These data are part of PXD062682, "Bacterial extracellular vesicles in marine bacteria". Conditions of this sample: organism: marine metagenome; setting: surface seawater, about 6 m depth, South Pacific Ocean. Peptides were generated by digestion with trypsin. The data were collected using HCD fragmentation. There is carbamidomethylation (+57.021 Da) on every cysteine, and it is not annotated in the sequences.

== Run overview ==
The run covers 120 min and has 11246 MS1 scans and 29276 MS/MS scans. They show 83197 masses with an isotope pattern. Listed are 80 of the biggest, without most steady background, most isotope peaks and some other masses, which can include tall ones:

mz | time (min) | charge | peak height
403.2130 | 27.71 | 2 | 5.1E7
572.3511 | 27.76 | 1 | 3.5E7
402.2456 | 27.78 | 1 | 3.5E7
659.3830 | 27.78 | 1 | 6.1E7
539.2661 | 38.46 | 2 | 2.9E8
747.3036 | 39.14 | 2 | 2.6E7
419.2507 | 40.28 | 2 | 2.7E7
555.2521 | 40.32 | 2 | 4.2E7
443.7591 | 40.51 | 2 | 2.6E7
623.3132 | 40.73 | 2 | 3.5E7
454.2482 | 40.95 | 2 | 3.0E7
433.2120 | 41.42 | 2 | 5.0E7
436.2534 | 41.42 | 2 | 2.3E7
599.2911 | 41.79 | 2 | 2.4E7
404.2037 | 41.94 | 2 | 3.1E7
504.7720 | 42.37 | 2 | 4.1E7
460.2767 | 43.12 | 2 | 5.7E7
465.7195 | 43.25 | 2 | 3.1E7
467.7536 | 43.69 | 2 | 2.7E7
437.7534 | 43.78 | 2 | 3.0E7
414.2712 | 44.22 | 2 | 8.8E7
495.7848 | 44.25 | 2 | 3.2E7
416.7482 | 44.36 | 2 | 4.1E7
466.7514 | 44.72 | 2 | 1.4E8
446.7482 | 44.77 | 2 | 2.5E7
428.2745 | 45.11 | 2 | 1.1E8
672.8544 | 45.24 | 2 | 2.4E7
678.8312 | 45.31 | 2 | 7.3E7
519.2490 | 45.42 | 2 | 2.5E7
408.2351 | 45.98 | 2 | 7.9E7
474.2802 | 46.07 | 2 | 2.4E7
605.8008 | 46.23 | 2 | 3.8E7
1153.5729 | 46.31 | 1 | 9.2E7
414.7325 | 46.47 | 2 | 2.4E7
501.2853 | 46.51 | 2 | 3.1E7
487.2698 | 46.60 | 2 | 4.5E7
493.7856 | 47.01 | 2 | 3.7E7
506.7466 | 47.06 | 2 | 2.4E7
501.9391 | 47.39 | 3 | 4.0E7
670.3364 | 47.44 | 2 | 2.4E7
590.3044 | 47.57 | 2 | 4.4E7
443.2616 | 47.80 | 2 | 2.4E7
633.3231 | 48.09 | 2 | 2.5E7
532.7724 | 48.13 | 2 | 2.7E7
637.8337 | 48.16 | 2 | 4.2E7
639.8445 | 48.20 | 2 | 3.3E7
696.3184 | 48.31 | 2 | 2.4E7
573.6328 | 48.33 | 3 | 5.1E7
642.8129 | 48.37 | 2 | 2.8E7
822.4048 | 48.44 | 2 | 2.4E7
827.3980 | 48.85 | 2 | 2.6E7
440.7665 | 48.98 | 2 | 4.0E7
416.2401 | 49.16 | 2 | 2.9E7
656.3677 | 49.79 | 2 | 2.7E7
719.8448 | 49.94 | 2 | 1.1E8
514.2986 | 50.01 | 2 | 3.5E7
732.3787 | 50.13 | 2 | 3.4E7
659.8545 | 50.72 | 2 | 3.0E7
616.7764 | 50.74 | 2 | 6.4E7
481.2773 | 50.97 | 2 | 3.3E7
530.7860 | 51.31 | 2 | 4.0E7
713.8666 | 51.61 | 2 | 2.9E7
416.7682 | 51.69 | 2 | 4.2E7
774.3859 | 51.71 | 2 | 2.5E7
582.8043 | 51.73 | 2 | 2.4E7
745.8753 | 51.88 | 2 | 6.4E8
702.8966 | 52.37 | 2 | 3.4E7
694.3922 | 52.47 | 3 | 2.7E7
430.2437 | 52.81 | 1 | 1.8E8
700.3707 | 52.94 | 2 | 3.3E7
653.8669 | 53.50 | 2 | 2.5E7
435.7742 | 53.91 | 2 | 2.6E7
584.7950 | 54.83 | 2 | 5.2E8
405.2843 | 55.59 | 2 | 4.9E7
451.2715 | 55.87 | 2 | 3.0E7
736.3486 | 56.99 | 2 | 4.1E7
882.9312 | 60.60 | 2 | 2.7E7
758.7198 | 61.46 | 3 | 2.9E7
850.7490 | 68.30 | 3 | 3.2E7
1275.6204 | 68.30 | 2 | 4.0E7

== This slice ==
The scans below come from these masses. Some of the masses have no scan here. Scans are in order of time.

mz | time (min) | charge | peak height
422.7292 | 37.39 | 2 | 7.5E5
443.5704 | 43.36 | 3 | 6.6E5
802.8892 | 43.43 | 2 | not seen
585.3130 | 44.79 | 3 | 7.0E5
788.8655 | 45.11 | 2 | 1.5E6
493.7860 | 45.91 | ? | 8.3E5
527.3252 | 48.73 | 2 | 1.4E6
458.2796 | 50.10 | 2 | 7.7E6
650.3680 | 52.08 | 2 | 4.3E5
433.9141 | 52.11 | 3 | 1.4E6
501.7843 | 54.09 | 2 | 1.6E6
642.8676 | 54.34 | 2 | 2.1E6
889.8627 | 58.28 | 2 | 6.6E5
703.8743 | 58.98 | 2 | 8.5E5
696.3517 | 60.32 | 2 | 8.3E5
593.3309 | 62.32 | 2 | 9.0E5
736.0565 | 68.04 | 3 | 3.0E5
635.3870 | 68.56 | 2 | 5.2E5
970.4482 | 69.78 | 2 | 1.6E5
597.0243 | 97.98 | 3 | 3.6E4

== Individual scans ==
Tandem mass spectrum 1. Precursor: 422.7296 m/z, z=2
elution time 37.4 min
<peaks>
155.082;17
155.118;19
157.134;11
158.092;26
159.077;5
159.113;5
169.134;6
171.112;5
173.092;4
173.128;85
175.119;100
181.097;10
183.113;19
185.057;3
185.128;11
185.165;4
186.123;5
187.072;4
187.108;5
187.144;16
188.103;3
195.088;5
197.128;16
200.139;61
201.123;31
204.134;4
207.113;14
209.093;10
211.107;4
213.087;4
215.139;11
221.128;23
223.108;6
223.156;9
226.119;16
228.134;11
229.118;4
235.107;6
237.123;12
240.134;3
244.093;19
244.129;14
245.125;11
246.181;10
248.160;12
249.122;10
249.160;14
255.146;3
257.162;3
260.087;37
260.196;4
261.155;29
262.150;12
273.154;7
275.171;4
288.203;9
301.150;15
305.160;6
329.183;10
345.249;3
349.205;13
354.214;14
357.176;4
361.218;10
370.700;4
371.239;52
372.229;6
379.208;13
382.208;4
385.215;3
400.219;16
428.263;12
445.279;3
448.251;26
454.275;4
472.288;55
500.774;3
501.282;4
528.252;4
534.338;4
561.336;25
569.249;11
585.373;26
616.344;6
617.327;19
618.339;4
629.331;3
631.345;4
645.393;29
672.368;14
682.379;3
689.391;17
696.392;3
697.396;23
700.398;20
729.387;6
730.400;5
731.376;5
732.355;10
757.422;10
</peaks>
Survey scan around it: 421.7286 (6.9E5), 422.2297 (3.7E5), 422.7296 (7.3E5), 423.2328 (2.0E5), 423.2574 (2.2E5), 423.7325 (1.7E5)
Assignment: SGDLTPVR
Estimated probability: 0.99
Annotated peaks: y1 +R 175.119, y3 +PV 371.239, y4 +T 472.288, y5 +L 585.373, y6 +D 700.398, y7 +G 757.422, y7^2 379.208, b3 +SGD 260.087, y1-17 158.092, y2-17 257.162, y3-17 354.214, y4-18 454.275, y4-17^2 228.134, y6-18 682.379, y7-17^2 370.700

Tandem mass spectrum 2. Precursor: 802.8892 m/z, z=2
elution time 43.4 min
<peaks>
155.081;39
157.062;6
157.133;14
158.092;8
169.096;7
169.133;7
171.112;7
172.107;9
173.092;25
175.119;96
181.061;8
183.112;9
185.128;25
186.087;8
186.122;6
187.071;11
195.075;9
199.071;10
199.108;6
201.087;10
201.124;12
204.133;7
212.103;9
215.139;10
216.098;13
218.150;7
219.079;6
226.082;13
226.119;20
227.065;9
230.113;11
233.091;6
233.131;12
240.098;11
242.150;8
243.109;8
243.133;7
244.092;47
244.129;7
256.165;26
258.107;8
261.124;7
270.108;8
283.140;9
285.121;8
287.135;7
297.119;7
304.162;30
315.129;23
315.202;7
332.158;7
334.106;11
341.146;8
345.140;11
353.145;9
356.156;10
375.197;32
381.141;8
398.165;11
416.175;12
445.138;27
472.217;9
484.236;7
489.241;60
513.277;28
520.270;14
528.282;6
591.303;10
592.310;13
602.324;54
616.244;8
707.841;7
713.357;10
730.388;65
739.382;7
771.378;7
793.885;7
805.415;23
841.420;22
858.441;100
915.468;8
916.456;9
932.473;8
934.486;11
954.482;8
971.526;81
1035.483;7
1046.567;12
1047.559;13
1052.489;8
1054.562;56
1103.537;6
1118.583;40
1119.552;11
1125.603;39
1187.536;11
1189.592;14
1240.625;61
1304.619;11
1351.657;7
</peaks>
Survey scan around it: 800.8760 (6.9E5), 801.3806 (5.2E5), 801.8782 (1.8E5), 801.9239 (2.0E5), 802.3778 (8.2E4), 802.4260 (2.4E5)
Assignment: ATQDAM(ox)LQQLNAER
Estimated probability: 0.99
Annotated peaks: y1 +R 175.119, y2 +E 304.162, y3 +A 375.197, y4 +N 489.241, y5 +L 602.324, y6 +Q 730.388, y7 +Q 858.441, y8 +L 971.526, y10 +AM(ox) 1189.592, y11 +D 1304.619, b2 +AT 173.092, b4 +QD 416.175, y1-17 158.092, y2-17 287.135, y4-17 472.217, y6-17 713.357, y7-17 841.420, y8-17 954.482, y9-64 1054.562, y10-64 1125.603, y11-64 1240.625, y12-18^2 707.841, b2-18 155.081, b3-18 283.140, b4-18 398.165, b6-18 616.244, prec-18^2 793.885, NA internal 186.087, DA internal 187.071, AE internal 201.087, TQ-18 internal 212.103, QD-28 internal 216.098, AM(ox) internal 219.079, TQ internal 230.113, M(ox)L-28 internal 233.131, LQ internal 242.150, QD internal 244.092, M(ox)L internal 261.124, QDA internal 315.129, DAM(ox) internal 334.106, TQD internal 345.140

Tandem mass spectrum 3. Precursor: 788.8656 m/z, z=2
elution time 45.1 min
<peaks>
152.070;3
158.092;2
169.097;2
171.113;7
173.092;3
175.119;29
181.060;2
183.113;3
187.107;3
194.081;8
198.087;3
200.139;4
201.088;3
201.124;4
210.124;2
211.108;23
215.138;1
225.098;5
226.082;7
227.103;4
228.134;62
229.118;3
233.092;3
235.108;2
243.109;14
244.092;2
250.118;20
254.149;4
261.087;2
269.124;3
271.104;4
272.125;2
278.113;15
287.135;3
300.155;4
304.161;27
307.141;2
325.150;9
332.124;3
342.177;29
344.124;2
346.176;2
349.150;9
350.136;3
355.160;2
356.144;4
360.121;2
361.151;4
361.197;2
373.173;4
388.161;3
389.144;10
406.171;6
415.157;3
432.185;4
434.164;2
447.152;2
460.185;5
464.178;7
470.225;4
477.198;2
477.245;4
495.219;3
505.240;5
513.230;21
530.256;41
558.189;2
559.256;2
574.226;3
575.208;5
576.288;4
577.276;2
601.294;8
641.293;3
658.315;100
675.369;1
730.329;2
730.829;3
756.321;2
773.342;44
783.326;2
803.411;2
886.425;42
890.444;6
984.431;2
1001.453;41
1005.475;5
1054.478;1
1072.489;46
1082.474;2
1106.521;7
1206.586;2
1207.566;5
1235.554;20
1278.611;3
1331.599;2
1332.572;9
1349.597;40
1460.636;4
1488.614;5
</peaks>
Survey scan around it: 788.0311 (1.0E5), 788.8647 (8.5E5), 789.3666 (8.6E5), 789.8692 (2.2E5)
Assignment: VQNYADIDGAPEER
Estimated probability: 0.99
Annotated peaks: y1 +R 175.119, y2 +E 304.161, y4 +PE 530.256, y5 +A 601.294, y6 +G 658.315, y7 +D 773.342, y8 +I 886.425, y9 +D 1001.453, y10 +A 1072.489, y11 +Y 1235.554, y12 +N 1349.597, b2 +VQ 228.134, b3 +N 342.177, b4 +Y 505.240, y1-17 158.092, y2-17 287.135, y4-17 513.230, y6-17 641.293, y7-17 756.321, y9-17 984.431, y10-18 1054.478, y12-17 1332.572, y13-17 1460.636, y13-18^2 730.329, b2-18 210.124, b2-17 211.108, b3-17 325.150, b5-17 559.256, a2 200.139, a4 477.245, AP internal 169.097, DI-28 internal 201.124, PE internal 227.103, DI internal 229.118, YA internal 235.108, QN internal 243.109, DGA internal 244.092, NY-28 internal 250.118, NY internal 278.113, ADI internal 300.155, NYA internal 349.150, YAD internal 350.136, GAPE internal 355.160, PEE internal 356.144, QNY internal 406.171, NYAD internal 464.178, y13-18^2 M+1 730.829

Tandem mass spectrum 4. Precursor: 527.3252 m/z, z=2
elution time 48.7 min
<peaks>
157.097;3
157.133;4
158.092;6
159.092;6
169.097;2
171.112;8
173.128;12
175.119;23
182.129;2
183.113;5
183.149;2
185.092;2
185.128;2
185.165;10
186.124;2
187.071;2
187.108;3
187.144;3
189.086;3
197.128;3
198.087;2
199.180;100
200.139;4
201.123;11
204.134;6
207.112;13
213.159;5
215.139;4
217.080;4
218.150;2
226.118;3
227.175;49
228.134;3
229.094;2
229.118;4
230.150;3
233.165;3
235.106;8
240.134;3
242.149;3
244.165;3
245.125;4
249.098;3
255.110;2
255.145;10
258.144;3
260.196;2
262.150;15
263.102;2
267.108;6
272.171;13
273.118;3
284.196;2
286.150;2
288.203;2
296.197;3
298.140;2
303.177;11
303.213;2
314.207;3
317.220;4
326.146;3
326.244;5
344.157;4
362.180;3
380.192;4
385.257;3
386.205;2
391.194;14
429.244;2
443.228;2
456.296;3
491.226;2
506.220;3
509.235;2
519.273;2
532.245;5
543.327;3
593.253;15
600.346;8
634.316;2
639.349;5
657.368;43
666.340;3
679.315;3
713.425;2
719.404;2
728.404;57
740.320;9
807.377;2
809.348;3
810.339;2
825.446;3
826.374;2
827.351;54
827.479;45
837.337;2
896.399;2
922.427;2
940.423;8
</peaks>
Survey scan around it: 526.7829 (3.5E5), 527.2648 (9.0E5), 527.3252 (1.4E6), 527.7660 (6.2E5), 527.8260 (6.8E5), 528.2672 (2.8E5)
Assignment: LIVAGGSAIPR
Estimated probability: 0.99
Annotated peaks: y1 +R 175.119, y2 +P 272.171, y3 +I 385.257, y4 +A 456.296, y5 +S 543.327, y6 +G 600.346, y7 +G 657.368, y8 +A 728.404, y9 +V 827.479, b2 +LI 227.175, b3 +V 326.244, y1-17 158.092, y2-17 255.145, a2 199.180, AI-28 internal 157.133, VA internal 171.112, AI internal 185.128, IV-28 internal 185.165, IV internal 213.159, VAG internal 228.134, AGGS internal 273.118, IVA internal 284.196

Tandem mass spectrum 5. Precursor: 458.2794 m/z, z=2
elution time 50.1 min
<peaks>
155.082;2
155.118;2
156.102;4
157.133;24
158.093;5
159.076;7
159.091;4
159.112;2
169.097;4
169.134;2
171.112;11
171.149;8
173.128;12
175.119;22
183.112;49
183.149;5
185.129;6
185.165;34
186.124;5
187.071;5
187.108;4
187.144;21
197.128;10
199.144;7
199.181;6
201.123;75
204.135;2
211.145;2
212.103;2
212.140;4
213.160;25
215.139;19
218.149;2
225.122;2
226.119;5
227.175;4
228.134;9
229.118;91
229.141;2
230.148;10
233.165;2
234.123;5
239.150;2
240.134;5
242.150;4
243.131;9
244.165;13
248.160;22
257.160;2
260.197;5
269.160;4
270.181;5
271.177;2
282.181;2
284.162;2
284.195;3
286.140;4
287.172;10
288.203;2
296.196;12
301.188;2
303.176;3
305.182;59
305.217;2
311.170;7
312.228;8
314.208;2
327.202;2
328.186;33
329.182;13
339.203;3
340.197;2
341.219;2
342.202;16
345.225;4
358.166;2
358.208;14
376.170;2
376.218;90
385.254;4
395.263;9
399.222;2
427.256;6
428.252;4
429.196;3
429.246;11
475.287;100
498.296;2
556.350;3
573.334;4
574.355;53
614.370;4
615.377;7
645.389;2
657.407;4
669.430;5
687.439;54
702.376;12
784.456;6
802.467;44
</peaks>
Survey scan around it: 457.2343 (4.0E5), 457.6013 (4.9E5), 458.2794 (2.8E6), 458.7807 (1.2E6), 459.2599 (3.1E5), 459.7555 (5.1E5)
Assignment: LDLVVAGTK
Estimated probability: 0.99
Annotated peaks: y2 +TK 248.160, y3 +G 305.182, y4 +A 376.218, y5 +V 475.287, y6 +V 574.355, y7 +L 687.439, y8 +D 802.467, b2 +LD 229.118, b3 +L 342.202, y2-18 230.148, y3-18 287.172, y4-18 358.208, y5-18^2 229.141, y6-18 556.350, y7-18 669.430, y8-18 784.456, a2 201.123, a3 314.208, GT internal 159.076, VA internal 171.112, VV-28 internal 171.149, LV-28 internal 185.165, VV internal 199.144, LV internal 213.160, VAG internal 228.134, VVA internal 270.181, LVV internal 312.228, VVAG internal 327.202, DLV internal 328.186, VAGT internal 329.182, DLVV internal 427.256

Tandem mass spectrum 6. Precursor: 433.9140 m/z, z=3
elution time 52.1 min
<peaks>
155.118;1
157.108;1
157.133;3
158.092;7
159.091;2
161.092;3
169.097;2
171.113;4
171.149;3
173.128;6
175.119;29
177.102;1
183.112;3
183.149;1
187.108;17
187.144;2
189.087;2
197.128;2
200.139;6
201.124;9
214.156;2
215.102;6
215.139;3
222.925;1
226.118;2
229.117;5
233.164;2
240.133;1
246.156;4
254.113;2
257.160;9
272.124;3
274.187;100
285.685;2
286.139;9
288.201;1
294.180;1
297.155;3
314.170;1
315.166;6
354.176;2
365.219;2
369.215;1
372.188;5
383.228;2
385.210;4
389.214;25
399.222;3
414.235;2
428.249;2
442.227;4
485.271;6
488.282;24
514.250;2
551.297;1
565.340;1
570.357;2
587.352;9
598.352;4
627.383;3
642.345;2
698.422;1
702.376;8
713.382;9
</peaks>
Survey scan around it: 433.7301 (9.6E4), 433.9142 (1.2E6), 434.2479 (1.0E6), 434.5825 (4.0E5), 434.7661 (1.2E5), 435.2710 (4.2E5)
Assignment: AKDLGLDVVDVR
Estimated probability: 0.99
Annotated peaks: y1 +R 175.119, y2 +V 274.187, y3 +D 389.214, y4 +V 488.282, y5 +V 587.352, y5^2 294.180, y6 +D 702.376, b2 +AK 200.139, b3 +D 315.166, b4 +L 428.249, b5 +G 485.271, b6 +L 598.352, b7 +D 713.382, y1-18 157.108, y1-17 158.092, y2-17 257.160, y3-17 372.188, b2-17 183.112, b3-18 297.155, a6 570.357, LG internal 171.113, DV-28 internal 187.108, DL-28 internal 201.124, DV internal 215.102, DL internal 229.117, DLG internal 286.139, DVV internal 314.170, GLDV internal 385.210, DLGL internal 399.222, KDLG internal 414.235

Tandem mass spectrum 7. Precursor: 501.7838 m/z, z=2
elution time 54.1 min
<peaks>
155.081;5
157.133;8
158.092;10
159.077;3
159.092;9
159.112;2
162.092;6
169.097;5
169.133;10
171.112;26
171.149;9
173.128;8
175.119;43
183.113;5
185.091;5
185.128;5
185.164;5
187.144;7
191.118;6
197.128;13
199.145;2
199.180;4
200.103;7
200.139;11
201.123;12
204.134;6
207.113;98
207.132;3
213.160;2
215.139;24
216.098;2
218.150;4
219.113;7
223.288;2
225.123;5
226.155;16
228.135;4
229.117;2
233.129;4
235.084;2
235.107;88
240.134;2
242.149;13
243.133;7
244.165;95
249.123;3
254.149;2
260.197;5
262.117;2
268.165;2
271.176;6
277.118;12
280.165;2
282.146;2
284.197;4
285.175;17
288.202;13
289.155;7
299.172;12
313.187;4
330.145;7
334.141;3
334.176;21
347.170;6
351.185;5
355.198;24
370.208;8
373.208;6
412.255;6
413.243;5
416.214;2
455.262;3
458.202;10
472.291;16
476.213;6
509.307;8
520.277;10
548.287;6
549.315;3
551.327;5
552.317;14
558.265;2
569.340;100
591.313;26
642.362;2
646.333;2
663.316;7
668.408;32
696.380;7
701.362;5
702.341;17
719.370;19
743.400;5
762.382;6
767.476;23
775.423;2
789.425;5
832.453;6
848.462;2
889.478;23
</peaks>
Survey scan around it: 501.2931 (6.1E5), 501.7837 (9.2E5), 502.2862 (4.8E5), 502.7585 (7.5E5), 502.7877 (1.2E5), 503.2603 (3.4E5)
Assignment: LGIQAFQ(deam)PK
Estimated probability: 0.98
Annotated peaks: y2 +PK 244.165, y3 +Q(deam) 373.208, y4 +F 520.277, y5 +A 591.313, y6 +Q 719.370, y7 +I 832.453, y8 +G 889.478, b2 +LG 171.112, b3 +I 284.197, b4 +Q 412.255, y2-18 226.155, y3-18 355.198, y6-17 702.341, GIQ internal 299.172, IQA internal 313.187, QAF internal 347.170, GIQA internal 370.208, QAFQ(deam) internal 476.213

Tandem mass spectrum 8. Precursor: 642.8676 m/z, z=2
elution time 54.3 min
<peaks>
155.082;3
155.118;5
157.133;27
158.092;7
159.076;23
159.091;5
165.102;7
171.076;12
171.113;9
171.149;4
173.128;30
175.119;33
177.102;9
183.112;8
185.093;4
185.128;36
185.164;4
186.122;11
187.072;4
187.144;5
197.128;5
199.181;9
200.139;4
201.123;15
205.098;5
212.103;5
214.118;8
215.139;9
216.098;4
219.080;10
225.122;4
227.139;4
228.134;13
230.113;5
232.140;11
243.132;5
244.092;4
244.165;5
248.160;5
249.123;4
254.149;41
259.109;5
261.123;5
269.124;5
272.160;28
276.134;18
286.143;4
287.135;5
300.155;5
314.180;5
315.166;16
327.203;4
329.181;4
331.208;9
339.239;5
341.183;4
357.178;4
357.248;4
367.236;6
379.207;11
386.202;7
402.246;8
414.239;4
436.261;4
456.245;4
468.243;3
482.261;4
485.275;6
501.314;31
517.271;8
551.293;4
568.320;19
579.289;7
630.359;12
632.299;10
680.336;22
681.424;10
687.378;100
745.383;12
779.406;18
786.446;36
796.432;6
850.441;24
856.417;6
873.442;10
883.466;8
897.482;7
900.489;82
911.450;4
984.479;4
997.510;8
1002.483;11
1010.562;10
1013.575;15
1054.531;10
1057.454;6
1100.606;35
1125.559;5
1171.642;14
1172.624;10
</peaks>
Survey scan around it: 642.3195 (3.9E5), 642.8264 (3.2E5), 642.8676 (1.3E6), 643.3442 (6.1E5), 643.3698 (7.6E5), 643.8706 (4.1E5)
Assignment: IASINVGEGIVGR
Estimated probability: 0.99
Annotated peaks: y1 +R 175.119, y2 +G 232.140, y3 +V 331.208, y5 +GI 501.314, y6 +E 630.359, y7 +G 687.378, y8 +V 786.446, y9 +N 900.489, y10 +I 1013.575, y11 +S 1100.606, y12 +A 1171.642, b2 +IA 185.128, b3 +S 272.160, y1-17 158.092, y3-17 314.180, y9-17 883.466, b3-18 254.149, b4-18 367.236, b5-17 482.261, a2 157.133, a3 244.165, AS internal 159.076, GI internal 171.113, SI-28 internal 173.128, SI-18 internal 183.112, NV-28 internal 186.122, GE internal 187.072, IN-28 internal 200.139, SI internal 201.123, NV internal 214.118, IN internal 228.134, GEG internal 244.092, EGI internal 300.155, SIN internal 315.166, INV internal 327.203, GEGI internal 357.178, ASIN internal 386.202

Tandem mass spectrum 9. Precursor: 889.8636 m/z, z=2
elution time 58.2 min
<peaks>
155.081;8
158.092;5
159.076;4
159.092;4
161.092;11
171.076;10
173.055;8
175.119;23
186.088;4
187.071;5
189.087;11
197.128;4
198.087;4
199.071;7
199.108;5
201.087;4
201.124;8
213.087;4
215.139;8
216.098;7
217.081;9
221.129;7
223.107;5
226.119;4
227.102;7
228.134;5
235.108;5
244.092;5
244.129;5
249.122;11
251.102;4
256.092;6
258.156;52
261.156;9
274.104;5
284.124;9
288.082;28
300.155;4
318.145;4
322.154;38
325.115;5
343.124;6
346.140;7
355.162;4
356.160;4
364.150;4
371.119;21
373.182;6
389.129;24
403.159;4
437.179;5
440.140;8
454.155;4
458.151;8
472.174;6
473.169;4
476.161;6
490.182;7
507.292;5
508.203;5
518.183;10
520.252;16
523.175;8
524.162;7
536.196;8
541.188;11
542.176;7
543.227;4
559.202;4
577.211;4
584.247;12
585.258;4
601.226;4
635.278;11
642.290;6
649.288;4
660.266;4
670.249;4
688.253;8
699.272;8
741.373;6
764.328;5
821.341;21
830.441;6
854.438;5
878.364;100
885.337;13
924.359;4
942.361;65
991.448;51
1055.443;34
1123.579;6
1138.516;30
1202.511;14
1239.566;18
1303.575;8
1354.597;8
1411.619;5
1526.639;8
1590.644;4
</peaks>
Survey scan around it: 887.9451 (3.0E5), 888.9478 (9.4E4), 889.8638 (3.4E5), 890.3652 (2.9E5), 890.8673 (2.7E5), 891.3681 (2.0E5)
Assignment: STN(deam)GDTFLGGEDFDM(ox)R
Estimated probability: 0.98
Annotated peaks: y1 +R 175.119, y2 +M(ox) 322.154, y3 +D 437.179, y4 +F 584.247, y5 +D 699.272, y7 +GE 885.337, y8 +G 942.361, y9 +L 1055.443, y10 +F 1202.511, y11 +T 1303.575, y14 +N(deam)GD 1590.644, b2 +ST 189.087, b5 +N(deam)GD 476.161, b6 +T 577.211, y1-17 158.092, y2-64 258.156, y3-64 373.182, y4-64 520.252, y5-64 635.278, y7-64 821.341, y8-64 878.364, y8-18 924.359, y9-64 991.448, y10-64 1138.516, y11-64 1239.566, y12-64 1354.597, y13-64 1411.619, y14-64 1526.639, b2-18 171.076, b4-18 343.124, b5-18 458.151, b6-18 559.202, a2 161.092, LGG internal 228.134, GGE internal 244.092, TN(deam)G-18 internal 256.092, TN(deam)G internal 274.104, N(deam)GD internal 288.082, DTF-18 internal 346.140, DTF internal 364.150, TN(deam)GD internal 389.129

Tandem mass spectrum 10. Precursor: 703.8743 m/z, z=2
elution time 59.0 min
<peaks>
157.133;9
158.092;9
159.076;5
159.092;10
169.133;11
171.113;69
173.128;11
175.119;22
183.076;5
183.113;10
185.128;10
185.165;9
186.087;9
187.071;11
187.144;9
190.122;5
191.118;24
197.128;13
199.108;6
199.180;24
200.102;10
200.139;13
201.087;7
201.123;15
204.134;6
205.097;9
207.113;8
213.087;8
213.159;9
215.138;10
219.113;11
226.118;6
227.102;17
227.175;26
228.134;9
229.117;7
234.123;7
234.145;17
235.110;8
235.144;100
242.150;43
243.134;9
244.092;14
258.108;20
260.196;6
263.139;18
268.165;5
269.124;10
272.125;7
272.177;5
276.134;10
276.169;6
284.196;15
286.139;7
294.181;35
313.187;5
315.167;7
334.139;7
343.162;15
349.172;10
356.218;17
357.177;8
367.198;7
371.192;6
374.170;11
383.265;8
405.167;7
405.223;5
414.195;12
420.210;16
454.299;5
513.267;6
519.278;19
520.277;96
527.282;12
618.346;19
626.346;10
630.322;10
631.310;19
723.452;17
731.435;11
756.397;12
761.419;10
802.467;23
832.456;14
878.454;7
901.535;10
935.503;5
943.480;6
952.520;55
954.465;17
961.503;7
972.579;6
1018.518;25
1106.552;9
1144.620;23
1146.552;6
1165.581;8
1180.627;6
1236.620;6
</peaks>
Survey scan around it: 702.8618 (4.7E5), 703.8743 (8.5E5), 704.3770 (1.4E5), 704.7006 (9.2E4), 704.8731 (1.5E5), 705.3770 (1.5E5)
Assignment: YVGDAVAIVVADSK
Estimated probability: 0.90
Annotated peaks: y2 +SK 234.145, y3 +D 349.172, y4 +A 420.210, y5 +V 519.278, y6 +V 618.346, y7 +I 731.435, y8 +A 802.467, y9 +V 901.535, y10 +A 972.579, y12 +GD 1144.620, b2 +YV 263.139, a2 235.144
Likely co-fragmented peptide: AVAFGEALQPEFK (2+, m/z 703.87): b2 171.113, b3 242.150, y2 294.181, y4 520.277, y6 761.419, y7 832.456, y8 961.503, y9 1018.518, y11 1236.620

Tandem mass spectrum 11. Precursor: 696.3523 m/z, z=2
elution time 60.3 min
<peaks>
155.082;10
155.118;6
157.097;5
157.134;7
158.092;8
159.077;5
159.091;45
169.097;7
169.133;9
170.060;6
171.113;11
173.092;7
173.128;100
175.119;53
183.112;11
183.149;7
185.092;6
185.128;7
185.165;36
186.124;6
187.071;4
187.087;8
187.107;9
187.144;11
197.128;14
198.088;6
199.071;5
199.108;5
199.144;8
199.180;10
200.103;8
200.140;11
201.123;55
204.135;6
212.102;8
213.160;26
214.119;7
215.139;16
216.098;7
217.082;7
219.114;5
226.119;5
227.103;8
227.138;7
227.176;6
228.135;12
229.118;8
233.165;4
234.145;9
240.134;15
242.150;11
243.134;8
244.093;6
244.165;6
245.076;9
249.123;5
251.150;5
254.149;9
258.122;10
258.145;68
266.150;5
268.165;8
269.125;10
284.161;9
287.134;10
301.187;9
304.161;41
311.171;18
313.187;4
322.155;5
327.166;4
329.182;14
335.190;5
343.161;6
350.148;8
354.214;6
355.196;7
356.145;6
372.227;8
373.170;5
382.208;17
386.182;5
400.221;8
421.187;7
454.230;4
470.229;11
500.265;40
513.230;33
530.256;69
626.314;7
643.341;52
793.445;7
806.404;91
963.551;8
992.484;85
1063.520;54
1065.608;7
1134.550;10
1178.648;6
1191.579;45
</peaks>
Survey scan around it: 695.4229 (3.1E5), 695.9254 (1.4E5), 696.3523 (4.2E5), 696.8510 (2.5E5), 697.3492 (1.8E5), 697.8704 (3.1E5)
Assignment: SLGAAWYLPEER
Estimated probability: 0.99
Annotated peaks: y1 +R 175.119, y2 +E 304.161, y4 +PE 530.256, y5 +L 643.341, y6 +Y 806.404, y7 +W 992.484, y8 +A 1063.520, y9 +A 1134.550, y10 +G 1191.579, b2 +SL 201.123, b3 +G 258.145, b4 +A 329.182, b5 +A 400.221, y1-17 158.092, y2-17 287.134, y4-17 513.230, y5-17 626.314, b2-18 183.112, b3-18 240.134, b4-18 311.171, b5-18 382.208, a2 173.128, a4 301.187, a5 372.227, LG internal 171.113, PE-28 internal 199.108, GAA internal 200.103, PE internal 227.103, LGA internal 242.150, AW internal 258.122, LGAA internal 313.187, WY-28 internal 322.155, WY internal 350.148, PEE internal 356.145, GAAW internal 386.182, AWY internal 421.187, Imm-W 159.091

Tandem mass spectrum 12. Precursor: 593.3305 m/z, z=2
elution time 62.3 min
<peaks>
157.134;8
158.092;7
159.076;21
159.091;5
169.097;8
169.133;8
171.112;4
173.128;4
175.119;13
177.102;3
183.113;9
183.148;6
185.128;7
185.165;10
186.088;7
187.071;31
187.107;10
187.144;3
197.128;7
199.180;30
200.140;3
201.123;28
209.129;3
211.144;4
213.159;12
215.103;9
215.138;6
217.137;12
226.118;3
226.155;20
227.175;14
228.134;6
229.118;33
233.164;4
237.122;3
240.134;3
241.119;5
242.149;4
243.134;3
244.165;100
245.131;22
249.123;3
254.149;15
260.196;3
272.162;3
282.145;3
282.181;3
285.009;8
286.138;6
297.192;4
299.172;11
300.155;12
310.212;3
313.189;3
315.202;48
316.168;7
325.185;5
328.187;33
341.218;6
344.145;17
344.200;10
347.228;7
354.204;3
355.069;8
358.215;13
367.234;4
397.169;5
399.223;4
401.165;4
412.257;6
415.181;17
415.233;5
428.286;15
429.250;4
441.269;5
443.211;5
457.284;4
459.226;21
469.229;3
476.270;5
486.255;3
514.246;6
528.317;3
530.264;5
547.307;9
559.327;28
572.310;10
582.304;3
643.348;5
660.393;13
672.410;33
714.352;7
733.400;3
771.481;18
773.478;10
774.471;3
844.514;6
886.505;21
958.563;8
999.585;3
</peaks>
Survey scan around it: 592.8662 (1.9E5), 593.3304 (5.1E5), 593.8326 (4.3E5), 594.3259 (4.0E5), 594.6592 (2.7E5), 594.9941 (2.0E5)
Assignment: ADLDVLMIAPK
Estimated probability: 0.99
Annotated peaks: y2 +PK 244.165, y3 +A 315.202, y4 +I 428.286, y5 +M 559.327, y6 +L 672.410, y7 +V 771.481, y8 +D 886.505, y9 +L 999.585, b2 +AD 187.071, b3 +L 300.155, b4 +D 415.181, b5 +V 514.246, y2-18 226.155, y3-18 297.192, b3-18 282.145, b4-18 397.169, a2 159.076, a3 272.162, a5 486.255, IAP internal 282.181, MIA internal 316.168, LDV internal 328.187, DLD internal 344.145, VLM internal 344.200, LMI internal 358.215, LMIA internal 429.250, LDVL internal 441.269, DLDV internal 443.211, VLMI internal 457.284, DVLM internal 459.226

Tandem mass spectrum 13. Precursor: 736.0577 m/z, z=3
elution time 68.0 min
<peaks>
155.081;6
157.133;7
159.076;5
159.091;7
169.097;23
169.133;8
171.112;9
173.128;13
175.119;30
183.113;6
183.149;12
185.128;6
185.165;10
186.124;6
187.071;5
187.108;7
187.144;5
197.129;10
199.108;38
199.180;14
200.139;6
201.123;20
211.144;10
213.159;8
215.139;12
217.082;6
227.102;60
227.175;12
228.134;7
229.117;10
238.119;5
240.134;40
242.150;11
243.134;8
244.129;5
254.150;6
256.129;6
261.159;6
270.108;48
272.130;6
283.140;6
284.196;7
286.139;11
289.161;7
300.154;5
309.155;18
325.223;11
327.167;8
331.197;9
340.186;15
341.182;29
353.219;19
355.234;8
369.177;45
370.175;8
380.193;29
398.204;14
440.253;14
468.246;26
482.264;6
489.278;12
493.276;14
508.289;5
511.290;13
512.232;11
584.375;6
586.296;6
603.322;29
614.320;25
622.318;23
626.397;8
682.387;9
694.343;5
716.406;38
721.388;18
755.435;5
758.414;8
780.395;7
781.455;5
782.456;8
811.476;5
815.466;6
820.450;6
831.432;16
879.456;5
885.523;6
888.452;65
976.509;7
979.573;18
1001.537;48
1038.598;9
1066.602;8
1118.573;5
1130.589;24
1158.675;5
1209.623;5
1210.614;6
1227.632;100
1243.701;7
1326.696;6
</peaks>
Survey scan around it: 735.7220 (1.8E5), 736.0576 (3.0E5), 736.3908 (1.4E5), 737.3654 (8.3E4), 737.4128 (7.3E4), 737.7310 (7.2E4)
Assignment: unidentified

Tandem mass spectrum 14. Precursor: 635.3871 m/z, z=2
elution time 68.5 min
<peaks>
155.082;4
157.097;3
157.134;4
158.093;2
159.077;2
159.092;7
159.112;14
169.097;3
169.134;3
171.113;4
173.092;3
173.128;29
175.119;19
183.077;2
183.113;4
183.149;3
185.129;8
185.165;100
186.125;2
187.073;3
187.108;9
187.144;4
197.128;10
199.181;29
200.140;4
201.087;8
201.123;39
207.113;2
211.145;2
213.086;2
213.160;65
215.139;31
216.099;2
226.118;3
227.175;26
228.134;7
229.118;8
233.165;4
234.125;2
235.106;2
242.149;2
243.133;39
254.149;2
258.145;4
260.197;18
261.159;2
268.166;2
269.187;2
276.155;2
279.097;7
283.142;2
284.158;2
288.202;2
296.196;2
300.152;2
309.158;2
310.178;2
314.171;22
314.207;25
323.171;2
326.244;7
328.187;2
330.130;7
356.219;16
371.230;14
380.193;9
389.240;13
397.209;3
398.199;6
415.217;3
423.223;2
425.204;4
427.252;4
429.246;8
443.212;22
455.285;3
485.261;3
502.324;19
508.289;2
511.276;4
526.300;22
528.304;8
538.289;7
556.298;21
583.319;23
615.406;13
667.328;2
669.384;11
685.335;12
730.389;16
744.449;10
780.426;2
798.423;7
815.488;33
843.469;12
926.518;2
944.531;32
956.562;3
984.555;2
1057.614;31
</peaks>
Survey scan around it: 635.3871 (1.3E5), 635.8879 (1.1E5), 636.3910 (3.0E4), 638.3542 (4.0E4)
Assignment: VLLEAEILELK
Estimated probability: 0.99
Annotated peaks: y2 +LK 260.197, y3 +E 389.240, y4 +L 502.324, y5 +I 615.406, y6 +E 744.449, y7 +A 815.488, y8 +E 944.531, y9 +L 1057.614, b2 +VL 213.160, b3 +L 326.244, b4 +E 455.285, y3-18 371.230, y8-18 926.518, a2 185.165, LEA internal 314.171, EAE internal 330.130, LLE internal 356.219, LLEA internal 427.252, LEAE internal 443.212, EILE internal 485.261

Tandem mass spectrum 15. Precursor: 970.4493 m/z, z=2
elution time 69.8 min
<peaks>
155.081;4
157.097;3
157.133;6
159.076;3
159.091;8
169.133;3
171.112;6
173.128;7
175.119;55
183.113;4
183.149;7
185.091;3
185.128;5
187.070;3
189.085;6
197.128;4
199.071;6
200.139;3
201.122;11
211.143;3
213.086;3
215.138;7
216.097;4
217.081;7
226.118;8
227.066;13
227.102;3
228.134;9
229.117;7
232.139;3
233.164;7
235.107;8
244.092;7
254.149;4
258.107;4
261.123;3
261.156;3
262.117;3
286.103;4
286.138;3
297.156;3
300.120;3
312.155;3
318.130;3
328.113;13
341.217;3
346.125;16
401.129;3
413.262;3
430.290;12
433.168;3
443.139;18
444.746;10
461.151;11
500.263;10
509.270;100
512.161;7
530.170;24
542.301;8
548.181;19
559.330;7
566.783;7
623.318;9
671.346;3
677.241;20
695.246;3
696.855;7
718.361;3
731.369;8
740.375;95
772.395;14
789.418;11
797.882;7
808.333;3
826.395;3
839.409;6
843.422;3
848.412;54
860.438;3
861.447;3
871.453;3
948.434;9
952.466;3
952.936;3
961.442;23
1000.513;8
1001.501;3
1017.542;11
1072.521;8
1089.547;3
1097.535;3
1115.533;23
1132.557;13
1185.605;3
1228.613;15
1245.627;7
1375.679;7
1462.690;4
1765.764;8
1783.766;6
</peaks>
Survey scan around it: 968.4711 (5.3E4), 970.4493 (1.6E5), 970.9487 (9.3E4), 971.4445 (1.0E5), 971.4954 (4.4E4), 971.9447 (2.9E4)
Assignment: (ac)-SDTDSFIDEVTEEVRR
Estimated probability: 0.99
Annotated peaks: y1 +R 175.119, y3 +VR 430.290, y4 +E 559.330, y6 +TE 789.418, y8 +EV 1017.542, y8^2 509.270, y9 +D 1132.557, y9^2 566.783, y10 +I 1245.627, y10^2 623.318, y11^2 +F 696.855, y12^2 +S 740.375, y13^2 +D 797.882, y14^2 +T 848.412, b3 +(ac)-SDT 346.125, b4 +D 461.151, b5 +S 548.181, b6 +F 695.246, b7 +I 808.333, b15 1765.764, y3-17 413.262, y4-17 542.301, y5-17 671.346, y6-17 772.395, y7-17 871.453, y8-17 1000.513, y8-18^2 500.263, y9-17 1115.533, y10-17 1228.613, y11-17 1375.679, y12-17 1462.690, y12-18^2 731.369, y14-18^2 839.409, b2-18 227.066, b3-18 328.113, b4-18 443.139, b5-18 530.170, b6-18 677.241, a2 217.081, a3 318.130, prec-18^2 961.442, VT-28 internal 173.128, VT-18 internal 183.113, VT internal 201.122, ID internal 229.117, SF internal 235.107

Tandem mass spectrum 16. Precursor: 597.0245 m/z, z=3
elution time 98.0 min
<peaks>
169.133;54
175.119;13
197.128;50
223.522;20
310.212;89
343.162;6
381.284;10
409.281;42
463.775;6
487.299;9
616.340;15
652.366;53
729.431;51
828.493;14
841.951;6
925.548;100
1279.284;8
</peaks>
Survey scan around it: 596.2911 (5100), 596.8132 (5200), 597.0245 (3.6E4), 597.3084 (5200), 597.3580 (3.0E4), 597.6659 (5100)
Assignment: (+26)-IGLVQDLVPVLEQIAR
Estimated probability: 0.90
Annotated peaks: y1 +R 175.119, y4 +QIA 487.299, y5 +E 616.340, y6 +L 729.431, y7 +V 828.493, y8 +P 925.548, b2 +(+26)-IG 197.128, b3 +L 310.212, b4 +V 409.281, b6 +QD 652.366, a2 169.133, a4 381.284, VQD internal 343.162

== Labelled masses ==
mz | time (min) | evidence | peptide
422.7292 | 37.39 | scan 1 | SGDLTPVR
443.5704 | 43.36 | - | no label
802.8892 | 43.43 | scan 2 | ATQDAM(ox)LQQLNAER
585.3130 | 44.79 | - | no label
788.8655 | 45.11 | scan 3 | VQNYADIDGAPEER
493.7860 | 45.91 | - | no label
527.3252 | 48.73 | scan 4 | LIVAGGSAIPR
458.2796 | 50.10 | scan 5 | LDLVVAGTK
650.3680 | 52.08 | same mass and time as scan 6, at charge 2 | AKDLGLDVVDVR
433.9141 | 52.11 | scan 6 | AKDLGLDVVDVR
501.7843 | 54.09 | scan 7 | LGIQAFQ(deam)PK
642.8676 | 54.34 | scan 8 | IASINVGEGIVGR
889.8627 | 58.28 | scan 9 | STN(deam)GDTFLGGEDFDM(ox)R
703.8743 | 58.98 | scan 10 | YVGDAVAIVVADSK
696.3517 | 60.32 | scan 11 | SLGAAWYLPEER
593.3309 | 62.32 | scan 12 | ADLDVLMIAPK
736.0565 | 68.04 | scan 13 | no label
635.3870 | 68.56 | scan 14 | VLLEAEILELK
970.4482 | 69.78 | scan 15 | (ac)-SDTDSFIDEVTEEVRR
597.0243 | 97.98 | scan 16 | (+26)-IGLVQDLVPVLEQIAR